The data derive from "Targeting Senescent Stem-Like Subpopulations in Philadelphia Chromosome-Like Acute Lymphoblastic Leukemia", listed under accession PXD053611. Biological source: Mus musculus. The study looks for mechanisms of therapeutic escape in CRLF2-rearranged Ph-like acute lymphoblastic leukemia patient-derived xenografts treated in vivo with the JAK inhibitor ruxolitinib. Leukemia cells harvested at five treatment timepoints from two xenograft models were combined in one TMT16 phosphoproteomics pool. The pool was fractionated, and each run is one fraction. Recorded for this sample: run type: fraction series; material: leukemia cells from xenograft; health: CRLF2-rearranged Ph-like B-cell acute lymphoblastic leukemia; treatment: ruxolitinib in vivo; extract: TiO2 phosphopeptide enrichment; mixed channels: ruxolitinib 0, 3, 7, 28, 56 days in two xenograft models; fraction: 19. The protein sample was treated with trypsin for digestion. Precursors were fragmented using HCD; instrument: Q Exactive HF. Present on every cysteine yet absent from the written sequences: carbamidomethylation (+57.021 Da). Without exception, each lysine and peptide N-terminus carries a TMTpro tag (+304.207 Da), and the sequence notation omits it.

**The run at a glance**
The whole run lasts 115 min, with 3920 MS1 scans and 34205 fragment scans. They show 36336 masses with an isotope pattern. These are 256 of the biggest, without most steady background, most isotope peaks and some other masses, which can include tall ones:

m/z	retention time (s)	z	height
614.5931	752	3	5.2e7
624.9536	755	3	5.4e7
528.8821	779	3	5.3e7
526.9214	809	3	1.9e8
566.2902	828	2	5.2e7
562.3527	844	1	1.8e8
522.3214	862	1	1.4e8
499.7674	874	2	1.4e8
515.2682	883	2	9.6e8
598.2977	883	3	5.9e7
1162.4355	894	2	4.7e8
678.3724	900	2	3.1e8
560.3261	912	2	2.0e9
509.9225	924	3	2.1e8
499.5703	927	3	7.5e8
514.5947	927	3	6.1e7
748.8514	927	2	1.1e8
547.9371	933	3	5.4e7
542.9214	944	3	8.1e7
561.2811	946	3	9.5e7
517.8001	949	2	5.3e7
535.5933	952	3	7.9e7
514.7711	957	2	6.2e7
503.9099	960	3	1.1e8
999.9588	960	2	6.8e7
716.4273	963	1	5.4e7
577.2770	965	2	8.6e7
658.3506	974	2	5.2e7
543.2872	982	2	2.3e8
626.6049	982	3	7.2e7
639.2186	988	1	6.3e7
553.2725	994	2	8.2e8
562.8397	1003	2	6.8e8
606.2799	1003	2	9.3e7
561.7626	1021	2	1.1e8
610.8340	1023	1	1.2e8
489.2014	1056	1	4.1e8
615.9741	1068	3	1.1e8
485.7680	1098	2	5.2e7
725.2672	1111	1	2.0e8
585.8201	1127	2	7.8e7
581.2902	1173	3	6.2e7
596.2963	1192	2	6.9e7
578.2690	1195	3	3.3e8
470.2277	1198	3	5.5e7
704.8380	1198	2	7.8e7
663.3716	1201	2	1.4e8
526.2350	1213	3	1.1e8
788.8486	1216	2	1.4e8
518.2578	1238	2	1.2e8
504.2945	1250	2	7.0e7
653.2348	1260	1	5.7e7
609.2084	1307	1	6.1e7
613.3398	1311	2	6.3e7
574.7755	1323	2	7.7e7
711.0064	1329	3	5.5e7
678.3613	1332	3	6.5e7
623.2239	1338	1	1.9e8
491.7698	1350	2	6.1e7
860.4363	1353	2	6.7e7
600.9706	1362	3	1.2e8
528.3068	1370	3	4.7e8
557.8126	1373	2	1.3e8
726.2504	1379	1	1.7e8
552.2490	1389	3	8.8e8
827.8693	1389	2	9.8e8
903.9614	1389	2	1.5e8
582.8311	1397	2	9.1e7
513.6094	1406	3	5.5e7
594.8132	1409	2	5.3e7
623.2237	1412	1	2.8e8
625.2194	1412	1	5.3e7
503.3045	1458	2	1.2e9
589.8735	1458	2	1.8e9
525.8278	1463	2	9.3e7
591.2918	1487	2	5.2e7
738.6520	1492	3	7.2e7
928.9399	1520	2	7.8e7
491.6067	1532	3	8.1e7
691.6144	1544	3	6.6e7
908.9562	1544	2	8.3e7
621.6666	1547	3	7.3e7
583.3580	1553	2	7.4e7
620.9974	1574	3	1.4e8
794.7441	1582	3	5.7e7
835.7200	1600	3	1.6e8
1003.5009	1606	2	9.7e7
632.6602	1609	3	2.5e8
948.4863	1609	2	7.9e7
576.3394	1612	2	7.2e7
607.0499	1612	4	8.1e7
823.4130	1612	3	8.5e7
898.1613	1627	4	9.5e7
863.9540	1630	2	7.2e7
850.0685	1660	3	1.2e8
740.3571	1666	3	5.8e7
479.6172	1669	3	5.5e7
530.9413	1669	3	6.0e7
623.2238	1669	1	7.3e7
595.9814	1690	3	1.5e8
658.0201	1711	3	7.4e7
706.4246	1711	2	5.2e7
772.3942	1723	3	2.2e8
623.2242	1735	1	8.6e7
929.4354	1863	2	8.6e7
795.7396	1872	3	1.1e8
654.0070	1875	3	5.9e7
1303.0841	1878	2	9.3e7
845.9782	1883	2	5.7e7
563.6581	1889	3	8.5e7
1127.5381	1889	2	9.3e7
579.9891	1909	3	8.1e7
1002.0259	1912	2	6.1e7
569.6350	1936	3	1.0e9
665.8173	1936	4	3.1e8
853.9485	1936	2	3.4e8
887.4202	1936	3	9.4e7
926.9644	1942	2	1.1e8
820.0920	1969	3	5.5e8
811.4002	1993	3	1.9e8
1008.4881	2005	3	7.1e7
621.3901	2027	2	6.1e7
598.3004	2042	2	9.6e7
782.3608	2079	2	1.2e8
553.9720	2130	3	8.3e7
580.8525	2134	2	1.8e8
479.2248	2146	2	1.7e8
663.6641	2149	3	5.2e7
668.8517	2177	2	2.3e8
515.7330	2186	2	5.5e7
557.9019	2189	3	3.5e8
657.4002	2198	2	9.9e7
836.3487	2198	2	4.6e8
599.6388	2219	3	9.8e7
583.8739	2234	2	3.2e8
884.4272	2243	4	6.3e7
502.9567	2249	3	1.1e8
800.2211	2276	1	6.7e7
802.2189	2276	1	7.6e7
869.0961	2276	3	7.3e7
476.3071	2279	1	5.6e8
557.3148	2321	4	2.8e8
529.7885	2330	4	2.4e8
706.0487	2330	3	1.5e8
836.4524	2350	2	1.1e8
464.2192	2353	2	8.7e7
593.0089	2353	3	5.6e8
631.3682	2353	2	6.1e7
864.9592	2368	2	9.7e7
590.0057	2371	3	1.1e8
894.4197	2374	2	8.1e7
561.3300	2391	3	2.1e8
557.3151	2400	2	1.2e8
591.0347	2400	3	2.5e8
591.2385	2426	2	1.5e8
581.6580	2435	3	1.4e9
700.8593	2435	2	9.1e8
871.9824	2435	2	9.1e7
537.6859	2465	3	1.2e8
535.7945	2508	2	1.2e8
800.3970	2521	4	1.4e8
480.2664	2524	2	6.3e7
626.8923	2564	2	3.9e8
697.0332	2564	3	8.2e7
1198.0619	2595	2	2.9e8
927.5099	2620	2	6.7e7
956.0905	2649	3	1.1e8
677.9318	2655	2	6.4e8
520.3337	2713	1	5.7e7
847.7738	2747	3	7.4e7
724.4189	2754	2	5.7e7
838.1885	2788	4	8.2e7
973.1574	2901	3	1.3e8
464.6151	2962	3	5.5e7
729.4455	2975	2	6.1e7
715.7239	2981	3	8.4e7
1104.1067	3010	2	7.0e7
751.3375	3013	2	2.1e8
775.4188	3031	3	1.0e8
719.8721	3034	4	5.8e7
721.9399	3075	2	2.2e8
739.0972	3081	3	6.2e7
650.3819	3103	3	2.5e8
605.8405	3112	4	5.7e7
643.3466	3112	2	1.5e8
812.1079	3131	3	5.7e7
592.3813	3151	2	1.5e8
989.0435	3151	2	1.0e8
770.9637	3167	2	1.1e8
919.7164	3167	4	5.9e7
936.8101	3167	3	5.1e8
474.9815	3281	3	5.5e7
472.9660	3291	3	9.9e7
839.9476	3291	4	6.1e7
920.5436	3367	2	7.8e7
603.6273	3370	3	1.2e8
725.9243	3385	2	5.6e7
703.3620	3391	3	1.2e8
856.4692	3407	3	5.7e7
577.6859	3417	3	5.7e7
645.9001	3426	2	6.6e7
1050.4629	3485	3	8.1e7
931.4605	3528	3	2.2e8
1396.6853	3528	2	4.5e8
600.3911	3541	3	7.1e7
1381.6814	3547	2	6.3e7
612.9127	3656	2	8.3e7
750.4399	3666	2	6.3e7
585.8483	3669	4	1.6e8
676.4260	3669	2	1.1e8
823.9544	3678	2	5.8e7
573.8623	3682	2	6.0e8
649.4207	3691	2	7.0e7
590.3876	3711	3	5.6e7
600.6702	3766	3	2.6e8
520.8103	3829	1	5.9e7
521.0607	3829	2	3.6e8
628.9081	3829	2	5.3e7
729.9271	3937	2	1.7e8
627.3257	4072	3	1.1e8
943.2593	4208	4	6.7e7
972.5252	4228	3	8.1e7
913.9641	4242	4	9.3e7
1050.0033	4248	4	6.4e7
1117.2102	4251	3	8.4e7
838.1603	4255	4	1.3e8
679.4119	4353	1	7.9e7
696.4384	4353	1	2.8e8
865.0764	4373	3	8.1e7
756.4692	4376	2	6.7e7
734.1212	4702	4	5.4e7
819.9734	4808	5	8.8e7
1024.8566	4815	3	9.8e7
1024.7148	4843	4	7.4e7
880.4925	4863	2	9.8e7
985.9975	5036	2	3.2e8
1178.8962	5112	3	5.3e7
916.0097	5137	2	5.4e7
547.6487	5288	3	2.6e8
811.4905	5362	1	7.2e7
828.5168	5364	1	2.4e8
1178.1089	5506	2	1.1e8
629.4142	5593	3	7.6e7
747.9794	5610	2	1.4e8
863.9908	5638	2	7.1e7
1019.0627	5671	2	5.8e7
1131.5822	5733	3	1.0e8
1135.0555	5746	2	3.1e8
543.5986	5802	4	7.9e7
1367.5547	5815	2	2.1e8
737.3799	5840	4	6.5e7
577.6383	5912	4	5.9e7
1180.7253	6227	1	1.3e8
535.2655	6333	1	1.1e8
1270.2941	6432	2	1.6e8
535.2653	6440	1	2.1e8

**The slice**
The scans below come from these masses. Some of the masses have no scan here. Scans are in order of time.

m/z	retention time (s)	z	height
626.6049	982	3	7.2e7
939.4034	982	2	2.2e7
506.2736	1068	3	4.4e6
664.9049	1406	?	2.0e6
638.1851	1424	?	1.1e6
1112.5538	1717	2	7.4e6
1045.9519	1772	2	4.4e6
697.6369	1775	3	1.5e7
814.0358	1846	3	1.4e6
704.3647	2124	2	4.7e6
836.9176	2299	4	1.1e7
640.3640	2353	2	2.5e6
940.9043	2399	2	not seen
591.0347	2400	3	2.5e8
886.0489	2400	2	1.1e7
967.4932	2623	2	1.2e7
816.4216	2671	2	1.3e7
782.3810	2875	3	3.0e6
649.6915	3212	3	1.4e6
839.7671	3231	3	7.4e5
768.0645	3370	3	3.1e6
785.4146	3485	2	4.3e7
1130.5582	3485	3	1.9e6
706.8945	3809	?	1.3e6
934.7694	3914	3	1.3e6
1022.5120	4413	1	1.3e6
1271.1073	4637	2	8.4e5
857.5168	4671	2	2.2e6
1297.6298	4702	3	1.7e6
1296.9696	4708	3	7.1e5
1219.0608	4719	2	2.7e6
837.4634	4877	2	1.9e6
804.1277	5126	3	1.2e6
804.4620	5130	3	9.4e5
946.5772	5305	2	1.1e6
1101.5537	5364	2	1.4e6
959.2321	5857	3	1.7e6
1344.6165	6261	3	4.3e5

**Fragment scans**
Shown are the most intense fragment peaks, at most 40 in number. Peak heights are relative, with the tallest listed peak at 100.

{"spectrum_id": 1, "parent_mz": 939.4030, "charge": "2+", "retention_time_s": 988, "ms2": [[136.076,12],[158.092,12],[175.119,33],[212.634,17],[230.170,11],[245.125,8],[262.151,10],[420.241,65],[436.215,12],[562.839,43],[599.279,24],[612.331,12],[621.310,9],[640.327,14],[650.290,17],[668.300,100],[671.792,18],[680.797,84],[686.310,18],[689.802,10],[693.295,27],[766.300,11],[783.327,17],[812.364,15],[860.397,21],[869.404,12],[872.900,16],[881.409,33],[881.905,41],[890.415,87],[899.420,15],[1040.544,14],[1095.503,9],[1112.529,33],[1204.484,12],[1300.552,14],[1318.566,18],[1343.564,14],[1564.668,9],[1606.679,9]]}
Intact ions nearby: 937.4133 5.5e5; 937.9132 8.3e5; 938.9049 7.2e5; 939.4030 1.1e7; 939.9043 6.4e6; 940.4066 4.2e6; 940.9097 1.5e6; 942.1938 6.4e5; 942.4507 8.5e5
Fragment assignments: 175.119 [y1], 262.151 [y2], 436.215 [y4], 599.279 [y5], 420.241 [b1], 640.327 [b3], 1112.529 [b8], 158.092 [y1-17], 245.125 [y2-17], 668.300 [y6-98], 783.327 [y7-98], 680.797 [y13-98^2], 1095.503 [b8-17], 612.331 [a3], 890.415 [precursor-98^2], 136.076 [Imm-Y]
Sequences that fit:
* DGYGGSRDS[Phospho]YSSSR: 0.98

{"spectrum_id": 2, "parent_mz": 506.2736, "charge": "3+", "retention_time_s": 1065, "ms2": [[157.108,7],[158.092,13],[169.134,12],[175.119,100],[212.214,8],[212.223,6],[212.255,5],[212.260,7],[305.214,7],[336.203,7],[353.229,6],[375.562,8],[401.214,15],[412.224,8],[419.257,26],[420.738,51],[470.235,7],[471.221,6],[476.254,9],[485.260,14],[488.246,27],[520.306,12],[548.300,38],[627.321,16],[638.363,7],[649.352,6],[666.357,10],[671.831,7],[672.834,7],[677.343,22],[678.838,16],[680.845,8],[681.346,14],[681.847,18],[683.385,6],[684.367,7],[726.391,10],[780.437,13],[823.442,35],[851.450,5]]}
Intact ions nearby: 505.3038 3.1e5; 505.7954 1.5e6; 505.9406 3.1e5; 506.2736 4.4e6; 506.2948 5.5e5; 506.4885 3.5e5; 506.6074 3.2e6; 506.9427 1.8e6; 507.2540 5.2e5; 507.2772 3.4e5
Fragment assignments: 175.119 [y1], 401.214 [y3], 488.246 [y4], 420.738 [y7^2], 485.260 [y8^2], 419.257 [b1], 548.300 [b2], 677.343 [b3], 157.108 [y1-18], 158.092 [y1-17], 470.235 [y4-18], 471.221 [y4-17], 627.321 [y5-17], 726.391 [y6-17], 823.442 [y7-17], 412.224 [y7-17^2], 476.254 [y8-18^2], 520.306 [a2], 649.352 [a3], 353.229 [PVR internal], 666.357 [PVRSPE internal], 305.214 [whole tag]
Sequences that fit:
* NEEPVRSPER: 0.99

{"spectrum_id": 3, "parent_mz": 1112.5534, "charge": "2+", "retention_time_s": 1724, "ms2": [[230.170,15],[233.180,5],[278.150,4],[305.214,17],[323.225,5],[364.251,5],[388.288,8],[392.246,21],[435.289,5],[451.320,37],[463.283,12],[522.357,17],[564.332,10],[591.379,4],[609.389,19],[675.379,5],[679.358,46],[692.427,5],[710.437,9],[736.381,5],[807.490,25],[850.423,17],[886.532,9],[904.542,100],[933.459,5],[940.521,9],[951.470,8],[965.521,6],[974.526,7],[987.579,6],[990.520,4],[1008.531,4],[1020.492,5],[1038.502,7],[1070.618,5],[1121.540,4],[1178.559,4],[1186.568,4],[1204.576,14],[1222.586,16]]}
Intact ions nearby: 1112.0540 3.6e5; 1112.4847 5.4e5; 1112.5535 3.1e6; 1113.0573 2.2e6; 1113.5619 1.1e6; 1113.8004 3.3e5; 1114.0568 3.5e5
Fragment assignments: 451.320 [y1], 522.357 [y2], 609.389 [y3], 710.437 [y4], 807.490 [y5], 904.542 [y6], 392.246 [b1], 463.283 [b2], 564.332 [b3], 679.358 [b4], 736.381 [b5], 850.423 [b6], 951.470 [b7], 1038.502 [b8], 591.379 [y3-18], 692.427 [y4-18], 886.532 [y6-18], 987.579 [y7-98], 933.459 [b7-18], 1020.492 [b8-18], 1121.540 [b9-18], 1222.586 [b10-98], 364.251 [a1], 435.289 [a2], 305.214 [whole tag]
Sequences that fit:
* SATDGNTSTT[Phospho]PPTSAK: 0.95

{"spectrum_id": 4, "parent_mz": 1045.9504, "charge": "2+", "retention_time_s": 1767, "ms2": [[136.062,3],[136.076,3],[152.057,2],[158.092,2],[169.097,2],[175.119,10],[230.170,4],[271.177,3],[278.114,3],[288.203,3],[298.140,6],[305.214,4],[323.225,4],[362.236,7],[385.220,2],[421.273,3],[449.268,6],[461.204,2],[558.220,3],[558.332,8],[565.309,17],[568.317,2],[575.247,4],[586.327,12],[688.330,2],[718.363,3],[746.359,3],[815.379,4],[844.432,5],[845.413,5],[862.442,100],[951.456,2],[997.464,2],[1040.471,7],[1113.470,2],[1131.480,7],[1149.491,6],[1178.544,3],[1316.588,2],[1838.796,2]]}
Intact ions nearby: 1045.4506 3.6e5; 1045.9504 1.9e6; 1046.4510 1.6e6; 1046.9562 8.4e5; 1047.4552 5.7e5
Fragment assignments: 175.119 [y1], 288.203 [y2], 565.309 [y4], 862.442 [y7], 1178.544 [y11], 362.236 [b1], 449.268 [b2], 586.327 [b3], 746.359 [b4], 158.092 [y1-17], 271.177 [y2-17], 385.220 [y3-17], 844.432 [y7-18], 845.413 [y7-17], 568.317 [b3-18], 815.379 [b5-98], 1131.480 [b9-98], 421.273 [a2], 558.332 [a3], 718.363 [a4], 169.097 [PA internal], 278.114 [YN internal], 298.140 [PAE internal], 461.204 [PAEY internal], 575.247 [PAEYN internal], 688.330 [PAEYNL internal], 136.076 [Imm-Y], 305.214 [whole tag]
Sequences that fit:
* GSHCS[Phospho]GSGDPAEYNLR: 0.98

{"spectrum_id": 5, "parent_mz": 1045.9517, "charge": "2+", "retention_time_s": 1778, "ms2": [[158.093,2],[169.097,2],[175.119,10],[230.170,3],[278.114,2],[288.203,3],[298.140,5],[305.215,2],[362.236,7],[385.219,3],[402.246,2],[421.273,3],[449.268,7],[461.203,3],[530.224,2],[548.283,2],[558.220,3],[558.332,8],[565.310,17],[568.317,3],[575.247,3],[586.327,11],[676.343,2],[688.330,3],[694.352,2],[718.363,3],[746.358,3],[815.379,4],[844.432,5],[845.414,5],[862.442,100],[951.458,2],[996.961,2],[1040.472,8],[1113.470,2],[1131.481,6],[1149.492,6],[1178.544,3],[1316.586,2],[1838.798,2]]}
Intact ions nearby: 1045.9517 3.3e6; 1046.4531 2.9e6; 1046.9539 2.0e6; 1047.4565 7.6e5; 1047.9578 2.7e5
Same precursor as scan 4 and at about the same time. Recurring here: scan 4's b2, b3, b4, y1, y2, y4, y7 and y11.
Fragment assignments: 175.119 [y1], 288.203 [y2], 402.246 [y3], 565.310 [y4], 694.352 [y5], 862.442 [y7], 1178.544 [y11], 362.236 [b1], 449.268 [b2], 586.327 [b3], 746.358 [b4], 158.093 [y1-17], 385.219 [y3-17], 548.283 [y4-17], 676.343 [y5-18], 844.432 [y7-18], 845.414 [y7-17], 568.317 [b3-18], 815.379 [b5-98], 1131.481 [b9-98], 421.273 [a2], 558.332 [a3], 718.363 [a4], 996.961 [precursor-98^2], 169.097 [PA internal], 278.114 [YN internal], 298.140 [PAE internal], 461.203 [PAEY internal], 575.247 [PAEYN internal], 688.330 [PAEYNL internal], 305.215 [whole tag]
Sequences that fit:
* GSHCS[Phospho]GSGDPAEYNLR: 0.98

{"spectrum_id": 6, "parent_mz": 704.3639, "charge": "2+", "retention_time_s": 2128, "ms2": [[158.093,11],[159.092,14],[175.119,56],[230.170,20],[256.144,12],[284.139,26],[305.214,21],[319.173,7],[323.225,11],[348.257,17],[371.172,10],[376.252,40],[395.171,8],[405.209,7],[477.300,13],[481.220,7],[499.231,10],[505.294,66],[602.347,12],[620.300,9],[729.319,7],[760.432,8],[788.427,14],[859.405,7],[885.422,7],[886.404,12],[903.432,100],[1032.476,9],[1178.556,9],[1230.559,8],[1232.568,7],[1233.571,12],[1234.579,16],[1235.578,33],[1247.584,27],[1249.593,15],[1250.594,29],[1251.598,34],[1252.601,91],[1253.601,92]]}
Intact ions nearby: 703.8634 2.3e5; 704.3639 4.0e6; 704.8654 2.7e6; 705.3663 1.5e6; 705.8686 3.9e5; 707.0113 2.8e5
Fragment assignments: 175.119 [y1], 405.209 [y3], 620.300 [y5], 903.432 [y7], 1032.476 [y8], 376.252 [b1], 505.294 [b2], 602.347 [b3], 788.427 [b4], 158.093 [y1-17], 885.422 [y7-18], 886.404 [y7-17], 348.257 [a1], 477.300 [a2], 760.432 [a4], 256.144 [PW-28 internal], 284.139 [PW internal], 371.172 [PWS internal], 499.231 [PWSQ internal], 729.319 [PWSQTE internal], 159.092 [Imm-W], 305.214 [whole tag]
Sequences that fit:
* AEPWSQTER: 0.99

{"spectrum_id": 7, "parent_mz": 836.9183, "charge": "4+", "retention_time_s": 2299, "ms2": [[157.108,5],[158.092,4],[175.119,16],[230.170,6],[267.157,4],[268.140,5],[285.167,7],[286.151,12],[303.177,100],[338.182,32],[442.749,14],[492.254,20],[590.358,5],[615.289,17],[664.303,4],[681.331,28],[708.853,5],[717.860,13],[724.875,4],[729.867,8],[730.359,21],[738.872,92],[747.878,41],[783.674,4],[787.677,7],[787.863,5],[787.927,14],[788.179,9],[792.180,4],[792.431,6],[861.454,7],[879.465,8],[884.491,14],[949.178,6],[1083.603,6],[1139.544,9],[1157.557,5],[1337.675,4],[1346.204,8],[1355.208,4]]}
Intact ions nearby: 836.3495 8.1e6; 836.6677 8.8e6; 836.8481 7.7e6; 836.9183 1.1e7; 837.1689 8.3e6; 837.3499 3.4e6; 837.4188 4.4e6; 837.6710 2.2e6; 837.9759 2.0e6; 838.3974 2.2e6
Fragment assignments: 175.119 [y1], 303.177 [y2], 492.254 [y8^2], 590.358 [b2], 157.108 [y1-18], 158.092 [y1-17], 285.167 [y2-18], 286.151 [y2-17], 615.289 [y5-18], 884.491 [b5-98], 442.749 [b5-98^2], 681.331 [PPRTND internal]
Sequences that fit:
* ERPQS[Phospho]PGKQESPGIT[Phospho]PPRTNDQR as its M+1 isotope: 0.30
* ERPQS[Phospho]PGKQES[Phospho]PGITPPRTNDQR as its M+1 isotope: 0.25

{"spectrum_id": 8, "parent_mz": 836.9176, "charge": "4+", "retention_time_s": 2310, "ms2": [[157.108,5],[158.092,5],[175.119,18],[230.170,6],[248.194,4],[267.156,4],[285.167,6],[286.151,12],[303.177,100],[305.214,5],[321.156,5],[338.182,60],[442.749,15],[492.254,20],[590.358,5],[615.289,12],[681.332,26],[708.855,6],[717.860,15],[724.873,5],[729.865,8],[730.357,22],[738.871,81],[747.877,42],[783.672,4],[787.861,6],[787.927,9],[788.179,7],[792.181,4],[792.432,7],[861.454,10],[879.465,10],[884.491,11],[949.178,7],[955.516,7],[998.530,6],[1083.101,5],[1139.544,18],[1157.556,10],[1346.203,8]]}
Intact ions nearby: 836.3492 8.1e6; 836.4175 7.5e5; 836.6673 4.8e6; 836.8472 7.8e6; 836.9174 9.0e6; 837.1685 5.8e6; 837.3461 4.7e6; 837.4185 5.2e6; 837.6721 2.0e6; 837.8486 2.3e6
Fragment assignments: 175.119 [y1], 303.177 [y2], 492.254 [y8^2], 590.358 [b2], 157.108 [y1-18], 158.092 [y1-17], 285.167 [y2-18], 286.151 [y2-17], 615.289 [y5-18], 884.491 [b5-98], 442.749 [b5-98^2], 681.332 [PPRTND internal], 305.214 [whole tag]
Sequences that fit:
* ERPQS[Phospho]PGKQESPGIT[Phospho]PPRTNDQR as its M+1 isotope: 0.30
* ERPQS[Phospho]PGKQES[Phospho]PGITPPRTNDQR as its M+1 isotope: 0.25

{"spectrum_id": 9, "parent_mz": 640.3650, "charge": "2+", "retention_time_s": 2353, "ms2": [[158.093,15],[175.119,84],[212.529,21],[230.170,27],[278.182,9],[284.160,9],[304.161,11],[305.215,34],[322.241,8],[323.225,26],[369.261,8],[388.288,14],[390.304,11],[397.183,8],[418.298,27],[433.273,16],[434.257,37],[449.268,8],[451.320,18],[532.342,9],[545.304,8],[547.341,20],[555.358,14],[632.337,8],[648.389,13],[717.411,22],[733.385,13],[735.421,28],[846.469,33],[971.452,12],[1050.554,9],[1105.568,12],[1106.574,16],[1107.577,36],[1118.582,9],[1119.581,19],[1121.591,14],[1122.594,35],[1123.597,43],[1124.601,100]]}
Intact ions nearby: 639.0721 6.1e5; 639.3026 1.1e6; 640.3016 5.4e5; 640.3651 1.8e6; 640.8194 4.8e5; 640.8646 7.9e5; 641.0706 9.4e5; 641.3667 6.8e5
Fragment assignments: 175.119 [y1], 304.161 [y2], 545.304 [y4], 632.337 [y5], 733.385 [y6], 846.469 [y7], 434.257 [b1], 547.341 [b2], 648.389 [b3], 735.421 [b4], 158.093 [y1-17], 717.411 [b4-18], 305.215 [whole tag]
Sequences that fit:
* EITSLQER: 0.99

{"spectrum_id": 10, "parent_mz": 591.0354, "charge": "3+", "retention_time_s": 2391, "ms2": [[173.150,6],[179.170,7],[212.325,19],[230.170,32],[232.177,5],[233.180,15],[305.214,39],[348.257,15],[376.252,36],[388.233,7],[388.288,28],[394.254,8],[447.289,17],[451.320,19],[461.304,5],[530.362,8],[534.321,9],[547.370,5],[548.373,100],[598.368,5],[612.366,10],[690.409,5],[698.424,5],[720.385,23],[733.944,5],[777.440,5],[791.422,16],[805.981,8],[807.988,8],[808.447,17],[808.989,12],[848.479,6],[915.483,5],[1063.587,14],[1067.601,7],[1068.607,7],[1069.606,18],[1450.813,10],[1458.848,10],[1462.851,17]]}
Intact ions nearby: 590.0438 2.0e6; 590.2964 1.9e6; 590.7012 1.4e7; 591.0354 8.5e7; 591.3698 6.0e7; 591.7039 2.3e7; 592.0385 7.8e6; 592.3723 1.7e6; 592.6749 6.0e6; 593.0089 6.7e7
Fragment assignments: 451.320 [y1], 548.373 [y2], 698.424 [y8^2], 376.252 [b1], 447.289 [b2], 534.321 [b3], 720.385 [b5], 791.422 [b6], 612.366 [b7^2], 530.362 [y2-18], 348.257 [a1], 690.409 [GEAK internal], 305.214 [whole tag]
Sequences that fit:
* AASGEAKPK: 0.99

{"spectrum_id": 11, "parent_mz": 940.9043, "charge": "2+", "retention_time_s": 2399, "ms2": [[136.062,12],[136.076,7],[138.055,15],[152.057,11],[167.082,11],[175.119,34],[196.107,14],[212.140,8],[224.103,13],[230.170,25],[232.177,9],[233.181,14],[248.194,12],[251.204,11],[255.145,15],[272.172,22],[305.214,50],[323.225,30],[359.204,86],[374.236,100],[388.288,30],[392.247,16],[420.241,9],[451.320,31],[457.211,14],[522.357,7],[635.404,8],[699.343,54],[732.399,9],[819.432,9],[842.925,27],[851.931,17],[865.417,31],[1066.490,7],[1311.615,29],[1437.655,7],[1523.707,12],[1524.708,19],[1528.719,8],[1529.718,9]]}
Fragment assignments: 175.119 [y1], 272.172 [y2], 359.204 [y3], 699.343 [y6], 255.145 [y2-17], 457.211 [y4-17], 865.417 [y8-98], 1066.490 [y10-98], 732.399 [b4-98], 819.432 [b5-98], 305.214 [whole tag]
Sequences that fit:
* S[Phospho]PFNSPS[Phospho]PQDSPR as its M+1 isotope: 0.95

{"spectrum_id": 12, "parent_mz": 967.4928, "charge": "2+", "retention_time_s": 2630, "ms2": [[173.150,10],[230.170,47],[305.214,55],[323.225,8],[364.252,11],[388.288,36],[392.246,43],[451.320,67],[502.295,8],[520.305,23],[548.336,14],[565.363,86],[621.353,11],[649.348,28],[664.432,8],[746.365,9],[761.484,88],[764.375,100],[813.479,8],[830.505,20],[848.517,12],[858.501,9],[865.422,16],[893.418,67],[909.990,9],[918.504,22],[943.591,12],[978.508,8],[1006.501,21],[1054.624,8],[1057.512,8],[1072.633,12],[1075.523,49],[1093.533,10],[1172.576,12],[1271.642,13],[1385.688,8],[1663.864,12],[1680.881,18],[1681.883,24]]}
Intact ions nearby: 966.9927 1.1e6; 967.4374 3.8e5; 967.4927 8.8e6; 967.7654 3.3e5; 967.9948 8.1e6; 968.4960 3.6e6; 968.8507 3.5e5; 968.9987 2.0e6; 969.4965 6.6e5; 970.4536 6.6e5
Fragment assignments: 451.320 [y1], 565.363 [y2], 664.432 [y3], 761.484 [y4], 392.246 [b1], 520.305 [b2], 649.348 [b3], 764.375 [b4], 893.418 [b5], 1006.501 [b6], 548.336 [y2-17], 830.505 [y5-98], 943.591 [y6-98], 1072.633 [y7-98], 502.295 [b2-18], 746.365 [b4-18], 1075.523 [b7-98], 1172.576 [b8-98], 1271.642 [b9-98], 1385.688 [b10-98], 364.252 [a1], 621.353 [a3], 865.422 [a5], 978.508 [a6], 918.504 [precursor-98^2], 305.214 [whole tag]
Sequences that fit:
* SQEDEIS[Phospho]PVNK: 0.99

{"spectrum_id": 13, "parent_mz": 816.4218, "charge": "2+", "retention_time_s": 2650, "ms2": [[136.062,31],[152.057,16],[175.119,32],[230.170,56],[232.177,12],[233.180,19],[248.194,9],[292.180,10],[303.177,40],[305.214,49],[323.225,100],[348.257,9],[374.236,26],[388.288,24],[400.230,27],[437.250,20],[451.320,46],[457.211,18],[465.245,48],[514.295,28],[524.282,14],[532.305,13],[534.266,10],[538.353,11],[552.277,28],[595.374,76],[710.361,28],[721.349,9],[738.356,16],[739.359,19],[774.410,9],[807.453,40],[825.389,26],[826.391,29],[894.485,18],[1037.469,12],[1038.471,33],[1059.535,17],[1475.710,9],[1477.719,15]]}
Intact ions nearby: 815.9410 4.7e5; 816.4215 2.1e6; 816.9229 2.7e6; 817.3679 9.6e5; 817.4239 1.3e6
Fragment assignments: 451.320 [y1], 538.353 [y2], 595.374 [y3], 807.453 [y5], 894.485 [y6], 465.245 [b1], 552.277 [b2], 738.356 [b3], 825.389 [b4], 1037.469 [b6], 534.266 [b2-18], 437.250 [a1], 524.282 [a2], 710.361 [a3], 305.214 [whole tag]
Sequences that fit:
* CSWSPDGSK: 0.99

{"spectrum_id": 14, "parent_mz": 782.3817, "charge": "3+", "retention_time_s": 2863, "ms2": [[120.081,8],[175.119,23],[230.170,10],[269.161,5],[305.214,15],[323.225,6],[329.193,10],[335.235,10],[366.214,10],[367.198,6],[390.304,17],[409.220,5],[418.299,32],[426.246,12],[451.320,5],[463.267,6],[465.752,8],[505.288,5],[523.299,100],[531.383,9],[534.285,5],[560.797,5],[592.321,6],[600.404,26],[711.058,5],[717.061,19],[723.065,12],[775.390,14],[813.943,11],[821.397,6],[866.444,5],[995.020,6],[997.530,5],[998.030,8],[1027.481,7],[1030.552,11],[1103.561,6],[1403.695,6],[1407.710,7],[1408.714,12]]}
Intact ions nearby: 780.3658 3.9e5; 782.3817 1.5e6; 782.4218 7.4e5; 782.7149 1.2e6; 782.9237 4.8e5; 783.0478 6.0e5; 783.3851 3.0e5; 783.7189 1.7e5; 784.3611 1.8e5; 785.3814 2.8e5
Fragment assignments: 175.119 [y1], 329.193 [y3], 426.246 [y4], 523.299 [y5], 418.299 [b1], 531.383 [b2], 409.220 [y4-17], 592.321 [y6-98], 560.797 [y11-98^2], 775.390 [y16-98^2], 600.404 [b3-98], 390.304 [a1], 305.214 [whole tag]
Sequences that fit:
* IIS[Phospho]PGSSTPSSTRS[Phospho]PPPGR: 0.95

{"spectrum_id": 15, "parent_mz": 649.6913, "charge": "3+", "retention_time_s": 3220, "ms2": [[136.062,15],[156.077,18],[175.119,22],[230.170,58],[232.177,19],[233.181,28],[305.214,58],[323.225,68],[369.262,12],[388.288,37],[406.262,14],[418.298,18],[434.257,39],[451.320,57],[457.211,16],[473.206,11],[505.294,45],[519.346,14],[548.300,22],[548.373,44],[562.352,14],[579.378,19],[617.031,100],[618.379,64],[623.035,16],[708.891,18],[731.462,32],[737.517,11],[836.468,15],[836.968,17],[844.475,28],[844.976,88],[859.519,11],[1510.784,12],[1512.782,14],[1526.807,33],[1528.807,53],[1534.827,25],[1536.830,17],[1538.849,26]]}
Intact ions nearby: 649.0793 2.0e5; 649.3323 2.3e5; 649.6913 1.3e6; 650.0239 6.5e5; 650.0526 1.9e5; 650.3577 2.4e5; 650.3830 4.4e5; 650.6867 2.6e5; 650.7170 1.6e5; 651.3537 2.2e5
Fragment assignments: 451.320 [y1], 579.378 [y2], 434.257 [b1], 505.294 [b2], 618.379 [b3], 731.462 [b4], 859.519 [b5], 562.352 [y2-17], 406.262 [a1], 617.031 [precursor-98^3], 305.214 [whole tag]
Sequences that fit:
* EALLQAS[Phospho]RDQK: 0.95

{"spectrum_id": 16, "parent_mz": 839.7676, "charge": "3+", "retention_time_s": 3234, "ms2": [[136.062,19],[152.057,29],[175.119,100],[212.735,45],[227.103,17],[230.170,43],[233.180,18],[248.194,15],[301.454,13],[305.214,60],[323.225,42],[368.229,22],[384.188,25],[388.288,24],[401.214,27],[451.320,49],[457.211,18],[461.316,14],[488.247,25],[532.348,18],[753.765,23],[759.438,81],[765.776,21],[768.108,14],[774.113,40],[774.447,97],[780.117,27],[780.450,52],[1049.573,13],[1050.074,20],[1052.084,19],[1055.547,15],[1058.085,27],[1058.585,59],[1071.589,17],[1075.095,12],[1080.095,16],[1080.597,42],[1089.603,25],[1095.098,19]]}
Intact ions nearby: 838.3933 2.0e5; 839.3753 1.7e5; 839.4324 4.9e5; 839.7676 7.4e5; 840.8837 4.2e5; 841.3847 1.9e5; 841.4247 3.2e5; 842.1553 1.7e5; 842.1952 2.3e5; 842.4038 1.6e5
Fragment assignments: 175.119 [y1], 401.214 [y3], 488.247 [y4], 461.316 [b1], 384.188 [y3-17], 532.348 [b4-98^2], 1058.085 [b14-98^2], 305.214 [whole tag], 1058.585 [b14-98^2 M+1]
Sequences that fit:
* RKTS[Phospho]SVS[Phospho]SISQVSPER as its M+1 isotope: 0.20
* RKTS[Phospho]SVSS[Phospho]ISQVSPER as its M+1 isotope: 0.15
* RKTS[Phospho]SVSSIS[Phospho]QVSPER as its M+1 isotope: 0.15
* RKTS[Phospho]S[Phospho]VSSISQVSPER as its M+1 isotope: 0.05

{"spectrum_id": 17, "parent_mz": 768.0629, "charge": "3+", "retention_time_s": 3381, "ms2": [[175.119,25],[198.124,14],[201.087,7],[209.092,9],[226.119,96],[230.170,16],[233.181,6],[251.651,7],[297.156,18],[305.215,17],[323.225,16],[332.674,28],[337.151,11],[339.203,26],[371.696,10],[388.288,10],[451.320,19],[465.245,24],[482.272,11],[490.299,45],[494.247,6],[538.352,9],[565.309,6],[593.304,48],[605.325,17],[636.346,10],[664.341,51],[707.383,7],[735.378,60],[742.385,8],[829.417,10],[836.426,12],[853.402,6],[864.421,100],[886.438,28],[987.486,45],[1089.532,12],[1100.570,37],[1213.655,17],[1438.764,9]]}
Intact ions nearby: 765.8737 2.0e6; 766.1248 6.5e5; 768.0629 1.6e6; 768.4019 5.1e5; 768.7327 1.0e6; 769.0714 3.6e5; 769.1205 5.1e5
Fragment assignments: 175.119 [y1], 490.299 [y4], 605.325 [y5], 742.385 [y6], 371.696 [y6^2], 829.417 [y7], 886.438 [y8], 987.486 [y9], 494.247 [y9^2], 1100.570 [y10], 1213.655 [y11], 1438.764 [y13], 465.245 [b1], 593.304 [b2], 664.341 [b3], 735.378 [b4], 864.421 [b5], 1089.532 [b7], 565.309 [a2], 636.346 [a3], 707.383 [a4], 836.426 [a5], 198.124 [PQ-28 internal], 201.087 [AE internal], 226.119 [PQ internal], 339.203 [PQI internal], 305.215 [whole tag]
Sequences that fit:
* CQAAEPQIITGSHDTTIR: 0.99

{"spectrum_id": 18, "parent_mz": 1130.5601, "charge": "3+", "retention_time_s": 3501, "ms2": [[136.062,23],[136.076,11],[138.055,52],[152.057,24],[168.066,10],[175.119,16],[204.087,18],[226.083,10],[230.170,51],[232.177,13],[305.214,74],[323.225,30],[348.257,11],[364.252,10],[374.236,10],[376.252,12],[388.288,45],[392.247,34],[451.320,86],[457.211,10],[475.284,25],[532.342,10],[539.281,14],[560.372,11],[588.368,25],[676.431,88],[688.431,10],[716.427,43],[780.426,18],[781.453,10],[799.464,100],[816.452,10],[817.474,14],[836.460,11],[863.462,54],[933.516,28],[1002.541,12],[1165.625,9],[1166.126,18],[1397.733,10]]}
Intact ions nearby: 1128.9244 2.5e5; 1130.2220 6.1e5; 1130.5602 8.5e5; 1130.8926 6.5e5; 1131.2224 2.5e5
Fragment assignments: 451.320 [y1], 676.431 [y3], 836.460 [y4], 933.516 [y5], 392.247 [b1], 539.281 [b2], 780.426 [b4], 1002.541 [y6-98], 1165.625 [y16-98^2], 475.284 [b2-64], 588.368 [b3-64], 716.427 [b4-64], 863.462 [b5-98], 364.252 [a1], 305.214 [whole tag], 1166.126 [y16-98^2 M+1]
Sequences that fit:
* SM[Oxidation]LQT[Phospho]PPDQNLSGSKS[Phospho]PCPQK as its M+1 isotope: 0.80

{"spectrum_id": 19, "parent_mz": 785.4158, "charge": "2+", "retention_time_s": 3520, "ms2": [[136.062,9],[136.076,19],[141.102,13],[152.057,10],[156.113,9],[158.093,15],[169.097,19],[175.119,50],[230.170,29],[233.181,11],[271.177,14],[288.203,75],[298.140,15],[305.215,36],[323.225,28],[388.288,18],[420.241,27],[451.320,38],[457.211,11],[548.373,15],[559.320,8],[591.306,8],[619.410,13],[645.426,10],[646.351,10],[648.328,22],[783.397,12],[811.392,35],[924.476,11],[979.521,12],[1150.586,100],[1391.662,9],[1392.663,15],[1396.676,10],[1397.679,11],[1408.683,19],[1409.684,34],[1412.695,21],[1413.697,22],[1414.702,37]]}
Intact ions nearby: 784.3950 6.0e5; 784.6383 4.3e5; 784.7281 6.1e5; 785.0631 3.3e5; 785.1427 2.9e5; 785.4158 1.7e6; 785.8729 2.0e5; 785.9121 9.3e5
Fragment assignments: 175.119 [y1], 288.203 [y2], 559.320 [y5], 646.351 [y6], 979.521 [y9], 1150.586 [y11], 420.241 [b1], 591.306 [b3], 648.328 [b4], 811.392 [b5], 924.476 [b6], 158.093 [y1-17], 271.177 [y2-17], 783.397 [a5], 136.076 [Imm-Y], 305.215 [whole tag]
Sequences that fit:
* DGNGYISAAELR: 0.99

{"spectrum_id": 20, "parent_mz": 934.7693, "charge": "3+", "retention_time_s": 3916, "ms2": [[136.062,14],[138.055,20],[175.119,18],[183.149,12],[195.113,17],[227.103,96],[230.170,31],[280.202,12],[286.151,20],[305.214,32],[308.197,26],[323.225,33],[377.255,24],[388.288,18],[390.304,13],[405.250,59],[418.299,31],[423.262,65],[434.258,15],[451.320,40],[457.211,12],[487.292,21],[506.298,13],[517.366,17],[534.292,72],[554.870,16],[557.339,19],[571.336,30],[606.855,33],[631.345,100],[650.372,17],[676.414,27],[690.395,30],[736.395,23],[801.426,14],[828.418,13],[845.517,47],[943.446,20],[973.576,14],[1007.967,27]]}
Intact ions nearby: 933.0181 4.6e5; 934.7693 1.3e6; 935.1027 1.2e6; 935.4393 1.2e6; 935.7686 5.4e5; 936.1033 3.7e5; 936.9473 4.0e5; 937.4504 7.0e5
Fragment assignments: 175.119 [y1], 676.414 [y6], 418.299 [b1], 517.366 [b2], 845.517 [b5], 423.262 [b5^2], 973.576 [b6], 487.292 [b6^2], 390.304 [a1], 308.197 [PPL internal], 405.250 [PPPL internal], 305.214 [whole tag]
Sequences that fit:
* IVRGDQPGAS[Phospho]GDN[Deamidated]DDDEPPPLPR: 0.45
* IVRGDQPGAS[Phospho]GDNDDDEPPPLPR as its M+1 isotope: 0.05

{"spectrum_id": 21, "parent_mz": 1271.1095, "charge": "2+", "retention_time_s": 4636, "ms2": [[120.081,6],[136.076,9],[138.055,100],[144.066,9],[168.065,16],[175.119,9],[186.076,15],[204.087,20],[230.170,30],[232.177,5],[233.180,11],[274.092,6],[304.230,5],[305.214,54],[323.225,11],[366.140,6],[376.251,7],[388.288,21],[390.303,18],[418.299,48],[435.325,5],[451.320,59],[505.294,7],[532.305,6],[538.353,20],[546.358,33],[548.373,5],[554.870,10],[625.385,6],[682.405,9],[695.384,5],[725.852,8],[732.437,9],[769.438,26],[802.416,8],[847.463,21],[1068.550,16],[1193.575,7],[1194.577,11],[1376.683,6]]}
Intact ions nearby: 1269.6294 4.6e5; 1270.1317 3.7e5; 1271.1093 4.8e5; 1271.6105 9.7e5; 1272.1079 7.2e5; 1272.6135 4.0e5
Fragment assignments: 451.320 [y1], 538.353 [y2], 625.385 [y3], 682.405 [y4], 769.438 [y5], 1068.550 [y8], 418.299 [b1], 546.358 [b2], 732.437 [b3], 847.463 [b4], 1193.575 [b8], 390.303 [a1], 305.214 [whole tag]
Sequences that fit:
* LQWDGSSDLS[Phospho]PSDSGSSK: 0.90

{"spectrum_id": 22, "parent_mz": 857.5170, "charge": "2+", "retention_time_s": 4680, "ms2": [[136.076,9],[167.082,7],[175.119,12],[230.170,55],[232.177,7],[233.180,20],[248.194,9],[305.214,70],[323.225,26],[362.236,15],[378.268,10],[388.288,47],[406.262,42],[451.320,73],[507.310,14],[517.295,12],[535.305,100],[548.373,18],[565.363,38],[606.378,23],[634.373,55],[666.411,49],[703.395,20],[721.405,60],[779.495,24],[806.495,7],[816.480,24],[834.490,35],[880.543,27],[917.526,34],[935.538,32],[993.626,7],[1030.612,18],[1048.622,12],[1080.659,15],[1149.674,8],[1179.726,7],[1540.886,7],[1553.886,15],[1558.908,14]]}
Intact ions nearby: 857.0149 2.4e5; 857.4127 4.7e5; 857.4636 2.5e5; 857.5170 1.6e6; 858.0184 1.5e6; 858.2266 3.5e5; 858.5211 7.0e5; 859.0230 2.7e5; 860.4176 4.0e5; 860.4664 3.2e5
Fragment assignments: 451.320 [y1], 565.363 [y2], 666.411 [y3], 779.495 [y4], 880.543 [y5], 993.626 [y6], 1080.659 [y7], 1179.726 [y8], 406.262 [b1], 535.305 [b2], 634.373 [b3], 721.405 [b4], 834.490 [b5], 935.538 [b6], 1048.622 [b7], 1149.674 [b8], 517.295 [b2-18], 703.395 [b4-18], 816.480 [b5-18], 917.526 [b6-18], 1030.612 [b7-18], 378.268 [a1], 507.310 [a2], 606.378 [a3], 806.495 [a5], 305.214 [whole tag]
Sequences that fit:
* TEVSLTLTNK: 0.99

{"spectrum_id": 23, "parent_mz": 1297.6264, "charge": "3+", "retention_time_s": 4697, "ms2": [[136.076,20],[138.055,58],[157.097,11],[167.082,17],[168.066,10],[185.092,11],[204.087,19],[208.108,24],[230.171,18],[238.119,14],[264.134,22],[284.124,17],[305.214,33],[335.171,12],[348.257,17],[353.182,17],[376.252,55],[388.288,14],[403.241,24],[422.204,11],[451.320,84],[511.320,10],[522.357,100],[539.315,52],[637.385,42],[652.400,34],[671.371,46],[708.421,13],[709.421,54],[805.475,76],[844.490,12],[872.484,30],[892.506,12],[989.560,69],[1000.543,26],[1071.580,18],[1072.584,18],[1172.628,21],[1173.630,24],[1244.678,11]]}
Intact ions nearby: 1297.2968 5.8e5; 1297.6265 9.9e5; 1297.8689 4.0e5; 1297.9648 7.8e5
Fragment assignments: 451.320 [y1], 522.357 [y2], 637.385 [y3], 708.421 [y4], 805.475 [y5], 403.241 [y5^2], 892.506 [y6], 989.560 [y7], 1244.678 [y10], 671.371 [y11^2], 376.252 [b1], 539.315 [b2], 652.400 [b3], 709.421 [b4], 872.484 [b5], 1000.543 [b6], 1071.580 [b7], 1172.628 [b8], 348.257 [a1], 511.320 [a2], 844.490 [a5], 157.097 [PS-28 internal], 167.082 [PS-18 internal], 185.092 [PS internal], 284.124 [PAD internal], 353.182 [PPGT internal], 136.076 [Imm-Y], 305.214 [whole tag], 1072.584 [b7 M+1], 1173.630 [b8 M+1]
Sequences that fit:
* AYLGYQATPSGSSGSLSTSSSSS[Phospho]PPGTPSPADAK as its M+2 isotope: 0.15
* AYLGYQATPS[Phospho]GSSGSLSTSSSSSPPGTPSPADAK as its M+2 isotope: 0.10
* AYLGYQATPSGS[Phospho]SGSLSTSSSSSPPGTPSPADAK as its M+2 isotope: 0.10
* AYLGYQATPSGSS[Phospho]GSLSTSSSSSPPGTPSPADAK as its M+2 isotope: 0.10

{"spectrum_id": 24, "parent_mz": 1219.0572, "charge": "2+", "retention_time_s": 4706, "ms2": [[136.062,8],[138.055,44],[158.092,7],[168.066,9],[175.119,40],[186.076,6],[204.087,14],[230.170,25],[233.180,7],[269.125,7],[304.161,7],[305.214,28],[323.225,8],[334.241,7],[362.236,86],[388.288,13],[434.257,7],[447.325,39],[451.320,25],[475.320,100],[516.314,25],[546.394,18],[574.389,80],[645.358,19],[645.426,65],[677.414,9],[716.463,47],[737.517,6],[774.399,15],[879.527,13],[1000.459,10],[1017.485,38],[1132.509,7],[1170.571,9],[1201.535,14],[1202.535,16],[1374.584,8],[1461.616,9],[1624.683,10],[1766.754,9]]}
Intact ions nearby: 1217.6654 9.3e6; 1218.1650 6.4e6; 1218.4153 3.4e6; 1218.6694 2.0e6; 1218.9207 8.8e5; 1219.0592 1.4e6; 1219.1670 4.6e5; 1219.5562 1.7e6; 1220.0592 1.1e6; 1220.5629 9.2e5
Fragment assignments: 175.119 [y1], 304.161 [y2], 516.314 [y4], 645.358 [y5], 774.399 [y6], 1017.485 [y8], 1132.509 [y9], 362.236 [b1], 475.320 [b2], 574.389 [b3], 645.426 [b4], 716.463 [b5], 879.527 [b6], 158.092 [y1-17], 1000.459 [y8-17], 1201.535 [y10-98], 334.241 [a1], 447.325 [a2], 546.394 [a3], 305.214 [whole tag], 1202.535 [y10-98 M+1]
Sequences that fit:
* GLVAAYSGDS[Phospho]DNEEELVER: 0.85
* GLVAAYS[Phospho]GDSDNEEELVER: 0.15

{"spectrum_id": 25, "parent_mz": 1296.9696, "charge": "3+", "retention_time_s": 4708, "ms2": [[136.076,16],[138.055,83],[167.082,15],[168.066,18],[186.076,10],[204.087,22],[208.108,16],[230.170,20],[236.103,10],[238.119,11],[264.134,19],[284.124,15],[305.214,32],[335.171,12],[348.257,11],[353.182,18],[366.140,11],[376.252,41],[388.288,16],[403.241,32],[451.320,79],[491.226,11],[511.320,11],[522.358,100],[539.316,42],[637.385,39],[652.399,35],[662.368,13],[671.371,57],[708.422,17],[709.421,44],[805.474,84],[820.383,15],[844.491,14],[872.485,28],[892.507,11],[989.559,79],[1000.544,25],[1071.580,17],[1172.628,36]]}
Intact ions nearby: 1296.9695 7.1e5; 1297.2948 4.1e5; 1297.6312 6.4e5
Fragment assignments: 451.320 [y1], 522.358 [y2], 637.385 [y3], 708.422 [y4], 805.474 [y5], 403.241 [y5^2], 892.507 [y6], 989.559 [y7], 671.371 [y11^2], 376.252 [b1], 539.316 [b2], 652.399 [b3], 709.421 [b4], 872.485 [b5], 1000.544 [b6], 1071.580 [b7], 1172.628 [b8], 662.368 [y11-18^2], 348.257 [a1], 511.320 [a2], 844.491 [a5], 284.124 [PAD internal], 353.182 [PPGT internal], 136.076 [Imm-Y], 305.214 [whole tag]
Sequences that fit:
* AYLGYQATPSGSSGSLSTSSSSS[Phospho]PPGTPSPADAK: 0.15
* AYLGYQATPSGSSGSLSTSSSSSPPGT[Phospho]PSPADAK: 0.10
* AYLGYQATPSGS[Phospho]SGSLSTSSSSSPPGTPSPADAK: 0.10
* AYLGYQATPS[Phospho]GSSGSLSTSSSSSPPGTPSPADAK: 0.05

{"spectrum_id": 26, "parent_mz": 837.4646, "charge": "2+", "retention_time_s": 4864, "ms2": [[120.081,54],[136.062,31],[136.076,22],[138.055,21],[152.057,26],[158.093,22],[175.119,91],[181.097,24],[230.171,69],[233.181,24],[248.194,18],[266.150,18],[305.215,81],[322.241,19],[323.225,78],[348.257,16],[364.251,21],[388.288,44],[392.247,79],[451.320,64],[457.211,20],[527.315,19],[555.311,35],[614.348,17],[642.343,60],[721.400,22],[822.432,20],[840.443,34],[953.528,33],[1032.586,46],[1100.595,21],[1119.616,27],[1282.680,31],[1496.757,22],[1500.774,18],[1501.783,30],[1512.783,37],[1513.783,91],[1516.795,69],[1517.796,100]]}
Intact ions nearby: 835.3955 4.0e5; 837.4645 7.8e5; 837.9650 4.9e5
Fragment assignments: 175.119 [y1], 721.400 [y6], 1032.586 [y9], 1119.616 [y10], 1282.680 [y11], 392.247 [b1], 555.311 [b2], 642.343 [b3], 840.443 [b5], 953.528 [b6], 1100.595 [b7], 158.093 [y1-17], 822.432 [b5-18], 364.251 [a1], 527.315 [a2], 614.348 [a3], 120.081 [Imm-F], 136.076 [Imm-Y], 305.215 [whole tag]
Sequences that fit:
* SYSPTLFAQTVR: 0.99

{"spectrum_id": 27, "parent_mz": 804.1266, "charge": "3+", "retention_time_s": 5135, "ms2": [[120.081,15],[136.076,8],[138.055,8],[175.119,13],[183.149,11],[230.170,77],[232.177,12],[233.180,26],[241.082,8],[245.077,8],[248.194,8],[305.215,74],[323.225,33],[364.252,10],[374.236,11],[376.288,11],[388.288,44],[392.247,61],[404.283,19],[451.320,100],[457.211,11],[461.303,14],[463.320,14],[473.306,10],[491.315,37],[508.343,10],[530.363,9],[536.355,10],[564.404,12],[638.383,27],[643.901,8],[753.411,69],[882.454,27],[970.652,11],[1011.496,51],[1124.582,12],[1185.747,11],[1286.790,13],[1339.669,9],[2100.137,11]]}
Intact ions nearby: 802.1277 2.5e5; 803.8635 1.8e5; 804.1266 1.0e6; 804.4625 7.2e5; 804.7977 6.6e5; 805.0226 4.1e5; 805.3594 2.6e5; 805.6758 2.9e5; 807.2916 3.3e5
Fragment assignments: 451.320 [y1], 970.652 [y3], 536.355 [y4^2], 1185.747 [y5], 1286.790 [y6], 643.901 [y6^2], 392.247 [b1], 491.315 [b2], 638.383 [b3], 753.411 [b4], 882.454 [b5], 1011.496 [b6], 1124.582 [b7], 1339.669 [b9], 473.306 [b2-18], 364.252 [a1], 463.320 [a2], 245.077 [DE internal], 120.081 [Imm-F], 305.215 [whole tag]
Sequences that fit:
* SVFDEELTNTSKK: 0.99

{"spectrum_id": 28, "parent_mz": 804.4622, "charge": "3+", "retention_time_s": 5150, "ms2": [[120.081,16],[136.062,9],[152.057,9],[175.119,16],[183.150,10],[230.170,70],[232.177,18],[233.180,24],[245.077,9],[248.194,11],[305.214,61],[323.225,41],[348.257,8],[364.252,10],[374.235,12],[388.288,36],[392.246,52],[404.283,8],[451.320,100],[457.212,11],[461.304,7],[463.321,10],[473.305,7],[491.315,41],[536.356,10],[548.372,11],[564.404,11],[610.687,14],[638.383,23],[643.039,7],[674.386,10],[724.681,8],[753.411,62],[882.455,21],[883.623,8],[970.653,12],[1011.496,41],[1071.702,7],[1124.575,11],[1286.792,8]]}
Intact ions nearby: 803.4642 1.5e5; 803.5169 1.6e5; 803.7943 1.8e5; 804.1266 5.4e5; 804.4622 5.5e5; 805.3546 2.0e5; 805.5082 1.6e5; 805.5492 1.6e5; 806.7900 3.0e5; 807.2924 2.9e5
Fragment assignments: 451.320 [y1], 883.623 [y2], 970.653 [y3], 1071.702 [y4], 536.356 [y4^2], 1286.792 [y6], 392.246 [b1], 491.315 [b2], 638.383 [b3], 753.411 [b4], 882.455 [b5], 1011.496 [b6], 1124.575 [b7], 473.305 [b2-18], 364.252 [a1], 463.321 [a2], 245.077 [DE internal], 120.081 [Imm-F], 305.214 [whole tag]
Sequences that fit:
* SVFDEELTNTSKK as its M+1 isotope: 0.99

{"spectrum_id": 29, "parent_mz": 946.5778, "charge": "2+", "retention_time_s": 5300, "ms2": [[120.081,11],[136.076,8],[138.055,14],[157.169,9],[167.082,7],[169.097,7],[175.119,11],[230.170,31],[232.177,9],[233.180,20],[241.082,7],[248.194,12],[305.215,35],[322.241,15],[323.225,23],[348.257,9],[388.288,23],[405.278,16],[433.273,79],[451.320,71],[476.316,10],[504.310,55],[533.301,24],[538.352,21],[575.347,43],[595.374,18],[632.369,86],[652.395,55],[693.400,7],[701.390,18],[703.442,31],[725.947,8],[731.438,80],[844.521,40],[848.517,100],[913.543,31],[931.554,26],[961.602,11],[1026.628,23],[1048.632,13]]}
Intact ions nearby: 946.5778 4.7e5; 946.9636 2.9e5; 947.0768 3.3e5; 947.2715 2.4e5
Fragment assignments: 451.320 [y1], 538.352 [y2], 595.374 [y3], 652.395 [y4], 848.517 [y6], 961.602 [y7], 1048.632 [y8], 433.273 [b1], 504.310 [b2], 575.347 [b3], 632.369 [b4], 731.438 [b5], 844.521 [b6], 931.554 [b7], 913.543 [b7-18], 1026.628 [b8-18], 405.278 [a1], 476.316 [a2], 703.442 [a5], 305.215 [whole tag]
Sequences that fit:
* QAAGVISLPVGGSK: 0.99

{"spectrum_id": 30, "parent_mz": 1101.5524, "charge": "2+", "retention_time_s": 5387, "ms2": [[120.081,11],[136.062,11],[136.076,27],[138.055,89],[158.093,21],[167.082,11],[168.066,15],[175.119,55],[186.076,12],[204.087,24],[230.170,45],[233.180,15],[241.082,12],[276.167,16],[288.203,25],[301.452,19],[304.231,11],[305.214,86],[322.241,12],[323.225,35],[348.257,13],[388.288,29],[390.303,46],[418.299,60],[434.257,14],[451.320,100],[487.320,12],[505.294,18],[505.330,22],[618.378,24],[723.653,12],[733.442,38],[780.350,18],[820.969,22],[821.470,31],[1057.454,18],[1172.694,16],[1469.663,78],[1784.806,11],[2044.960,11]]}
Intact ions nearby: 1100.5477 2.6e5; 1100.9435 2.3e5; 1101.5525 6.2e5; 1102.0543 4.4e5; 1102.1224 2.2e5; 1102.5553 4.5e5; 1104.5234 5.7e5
Fragment assignments: 175.119 [y1], 288.203 [y2], 780.350 [y6], 1057.454 [y8], 1469.663 [y12], 1784.806 [y15], 418.299 [b1], 505.330 [b2], 733.442 [b4], 158.093 [y1-17], 487.320 [b2-18], 390.303 [a1], 136.076 [Imm-Y], 305.214 [whole tag]
Sequences that fit:
* LSLDGQNIYNACCTLR: 0.90

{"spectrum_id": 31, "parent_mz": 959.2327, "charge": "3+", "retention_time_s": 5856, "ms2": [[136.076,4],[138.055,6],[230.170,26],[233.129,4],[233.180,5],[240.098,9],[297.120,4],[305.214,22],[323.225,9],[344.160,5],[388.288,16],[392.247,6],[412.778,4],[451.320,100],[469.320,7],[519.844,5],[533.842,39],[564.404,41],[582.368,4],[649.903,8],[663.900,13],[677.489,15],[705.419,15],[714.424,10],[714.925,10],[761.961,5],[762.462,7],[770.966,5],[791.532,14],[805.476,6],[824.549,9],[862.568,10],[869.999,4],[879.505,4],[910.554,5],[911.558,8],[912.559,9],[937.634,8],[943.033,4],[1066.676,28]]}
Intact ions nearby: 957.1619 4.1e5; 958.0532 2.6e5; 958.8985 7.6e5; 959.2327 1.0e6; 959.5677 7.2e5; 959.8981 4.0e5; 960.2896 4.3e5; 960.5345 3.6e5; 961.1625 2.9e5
Fragment assignments: 451.320 [y1], 564.404 [y2], 677.489 [y3], 791.532 [y4], 862.568 [y5], 392.247 [b1], 824.549 [b2], 412.778 [b2^2], 937.634 [b3], 469.320 [b3^2], 1066.676 [b4], 533.842 [b4^2], 582.368 [b5^2], 663.900 [b6^2], 714.424 [b7^2], 770.966 [b8^2], 943.033 [b11^2], 705.419 [b7-18^2], 761.961 [b8-18^2], 805.476 [b9-18^2], 869.999 [b10-18^2], 136.076 [Imm-Y], 305.214 [whole tag], 714.925 [b7^2 M+1], 762.462 [b8-18^2 M+1]
Sequences that fit:
* SKLEPYTLSEQQANLIK as its M+1 isotope: 0.99

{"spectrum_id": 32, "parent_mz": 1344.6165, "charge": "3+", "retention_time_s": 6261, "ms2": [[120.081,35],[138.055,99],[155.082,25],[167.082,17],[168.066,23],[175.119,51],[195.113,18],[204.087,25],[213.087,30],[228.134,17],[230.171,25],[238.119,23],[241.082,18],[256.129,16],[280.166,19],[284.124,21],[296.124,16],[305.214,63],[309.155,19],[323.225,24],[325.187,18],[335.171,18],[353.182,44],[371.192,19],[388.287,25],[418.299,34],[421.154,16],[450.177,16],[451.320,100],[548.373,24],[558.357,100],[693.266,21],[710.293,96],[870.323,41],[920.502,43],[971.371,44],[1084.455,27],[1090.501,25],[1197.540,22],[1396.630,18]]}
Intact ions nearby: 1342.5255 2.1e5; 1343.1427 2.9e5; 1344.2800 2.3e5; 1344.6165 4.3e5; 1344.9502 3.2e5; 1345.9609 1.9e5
Fragment assignments: 175.119 [y1], 450.177 [y3], 710.293 [y5], 870.323 [y6], 971.371 [y7], 1084.455 [y8], 1197.540 [y9], 1396.630 [y11], 418.299 [b1], 693.266 [y5-17], 558.357 [b3-98], 238.119 [PGT-18 internal], 256.129 [PGT internal], 284.124 [PDA internal], 353.182 [PPGT internal], 421.154 [CPY internal], 120.081 [Imm-F], 305.214 [whole tag]
Sequences that fit:
* LGT[Phospho]PEANGQEENDLPPGTPDAFAQLLTCPYCDR as its M+1 isotope: 0.75
* LGT[Phospho]PEAN[Deamidated]GQEENDLPPGTPDAFAQLLTCPYCDR: 0.10

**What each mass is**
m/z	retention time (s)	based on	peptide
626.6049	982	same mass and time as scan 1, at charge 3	DGYGGSRDS[Phospho]YSSSR
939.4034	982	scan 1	DGYGGSRDS[Phospho]YSSSR
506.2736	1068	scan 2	NEEPVRSPER
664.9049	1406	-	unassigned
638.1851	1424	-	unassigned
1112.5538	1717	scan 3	SATDGNTSTT[Phospho]PPTSAK
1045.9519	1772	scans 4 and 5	GSHCS[Phospho]GSGDPAEYNLR
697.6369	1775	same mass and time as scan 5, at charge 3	GSHCS[Phospho]GSGDPAEYNLR
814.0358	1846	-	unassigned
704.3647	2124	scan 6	AEPWSQTER
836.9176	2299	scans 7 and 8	ERPQS[Phospho]PGKQESPGIT[Phospho]PPRTNDQR as its M+1 isotope (only a guess)
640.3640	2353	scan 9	EITSLQER
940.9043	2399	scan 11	S[Phospho]PFNSPS[Phospho]PQDSPR as its M+1 isotope
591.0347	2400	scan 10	AASGEAKPK
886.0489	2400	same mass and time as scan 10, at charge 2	AASGEAKPK
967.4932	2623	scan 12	SQEDEIS[Phospho]PVNK
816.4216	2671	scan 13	CSWSPDGSK
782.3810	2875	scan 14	IIS[Phospho]PGSSTPSSTRS[Phospho]PPPGR
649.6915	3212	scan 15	EALLQAS[Phospho]RDQK
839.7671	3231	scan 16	RKTS[Phospho]SVS[Phospho]SISQVSPER as its M+1 isotope (only a guess)
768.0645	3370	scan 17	CQAAEPQIITGSHDTTIR
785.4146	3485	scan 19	DGNGYISAAELR
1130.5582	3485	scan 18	SM[Oxidation]LQT[Phospho]PPDQNLSGSKS[Phospho]PCPQK as its M+1 isotope (uncertain)
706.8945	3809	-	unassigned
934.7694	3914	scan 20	IVRGDQPGAS[Phospho]GDN[Deamidated]DDDEPPPLPR (only a guess)
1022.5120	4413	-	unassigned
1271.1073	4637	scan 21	LQWDGSSDLS[Phospho]PSDSGSSK
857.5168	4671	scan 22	TEVSLTLTNK
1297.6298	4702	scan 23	AYLGYQATPSGSSGSLSTSSSSS[Phospho]PPGTPSPADAK as its M+2 isotope (only a guess)
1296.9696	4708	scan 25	AYLGYQATPSGSSGSLSTSSSSS[Phospho]PPGTPSPADAK (only a guess)
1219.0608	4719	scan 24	GLVAAYSGDS[Phospho]DNEEELVER (site uncertain)
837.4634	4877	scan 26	SYSPTLFAQTVR
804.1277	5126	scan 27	SVFDEELTNTSKK
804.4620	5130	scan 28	SVFDEELTNTSKK as its M+1 isotope
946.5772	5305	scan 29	QAAGVISLPVGGSK
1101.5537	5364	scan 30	LSLDGQNIYNACCTLR
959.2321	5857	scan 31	SKLEPYTLSEQQANLIK as its M+1 isotope
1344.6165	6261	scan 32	LGT[Phospho]PEANGQEENDLPPGTPDAFAQLLTCPYCDR as its M+1 isotope (uncertain)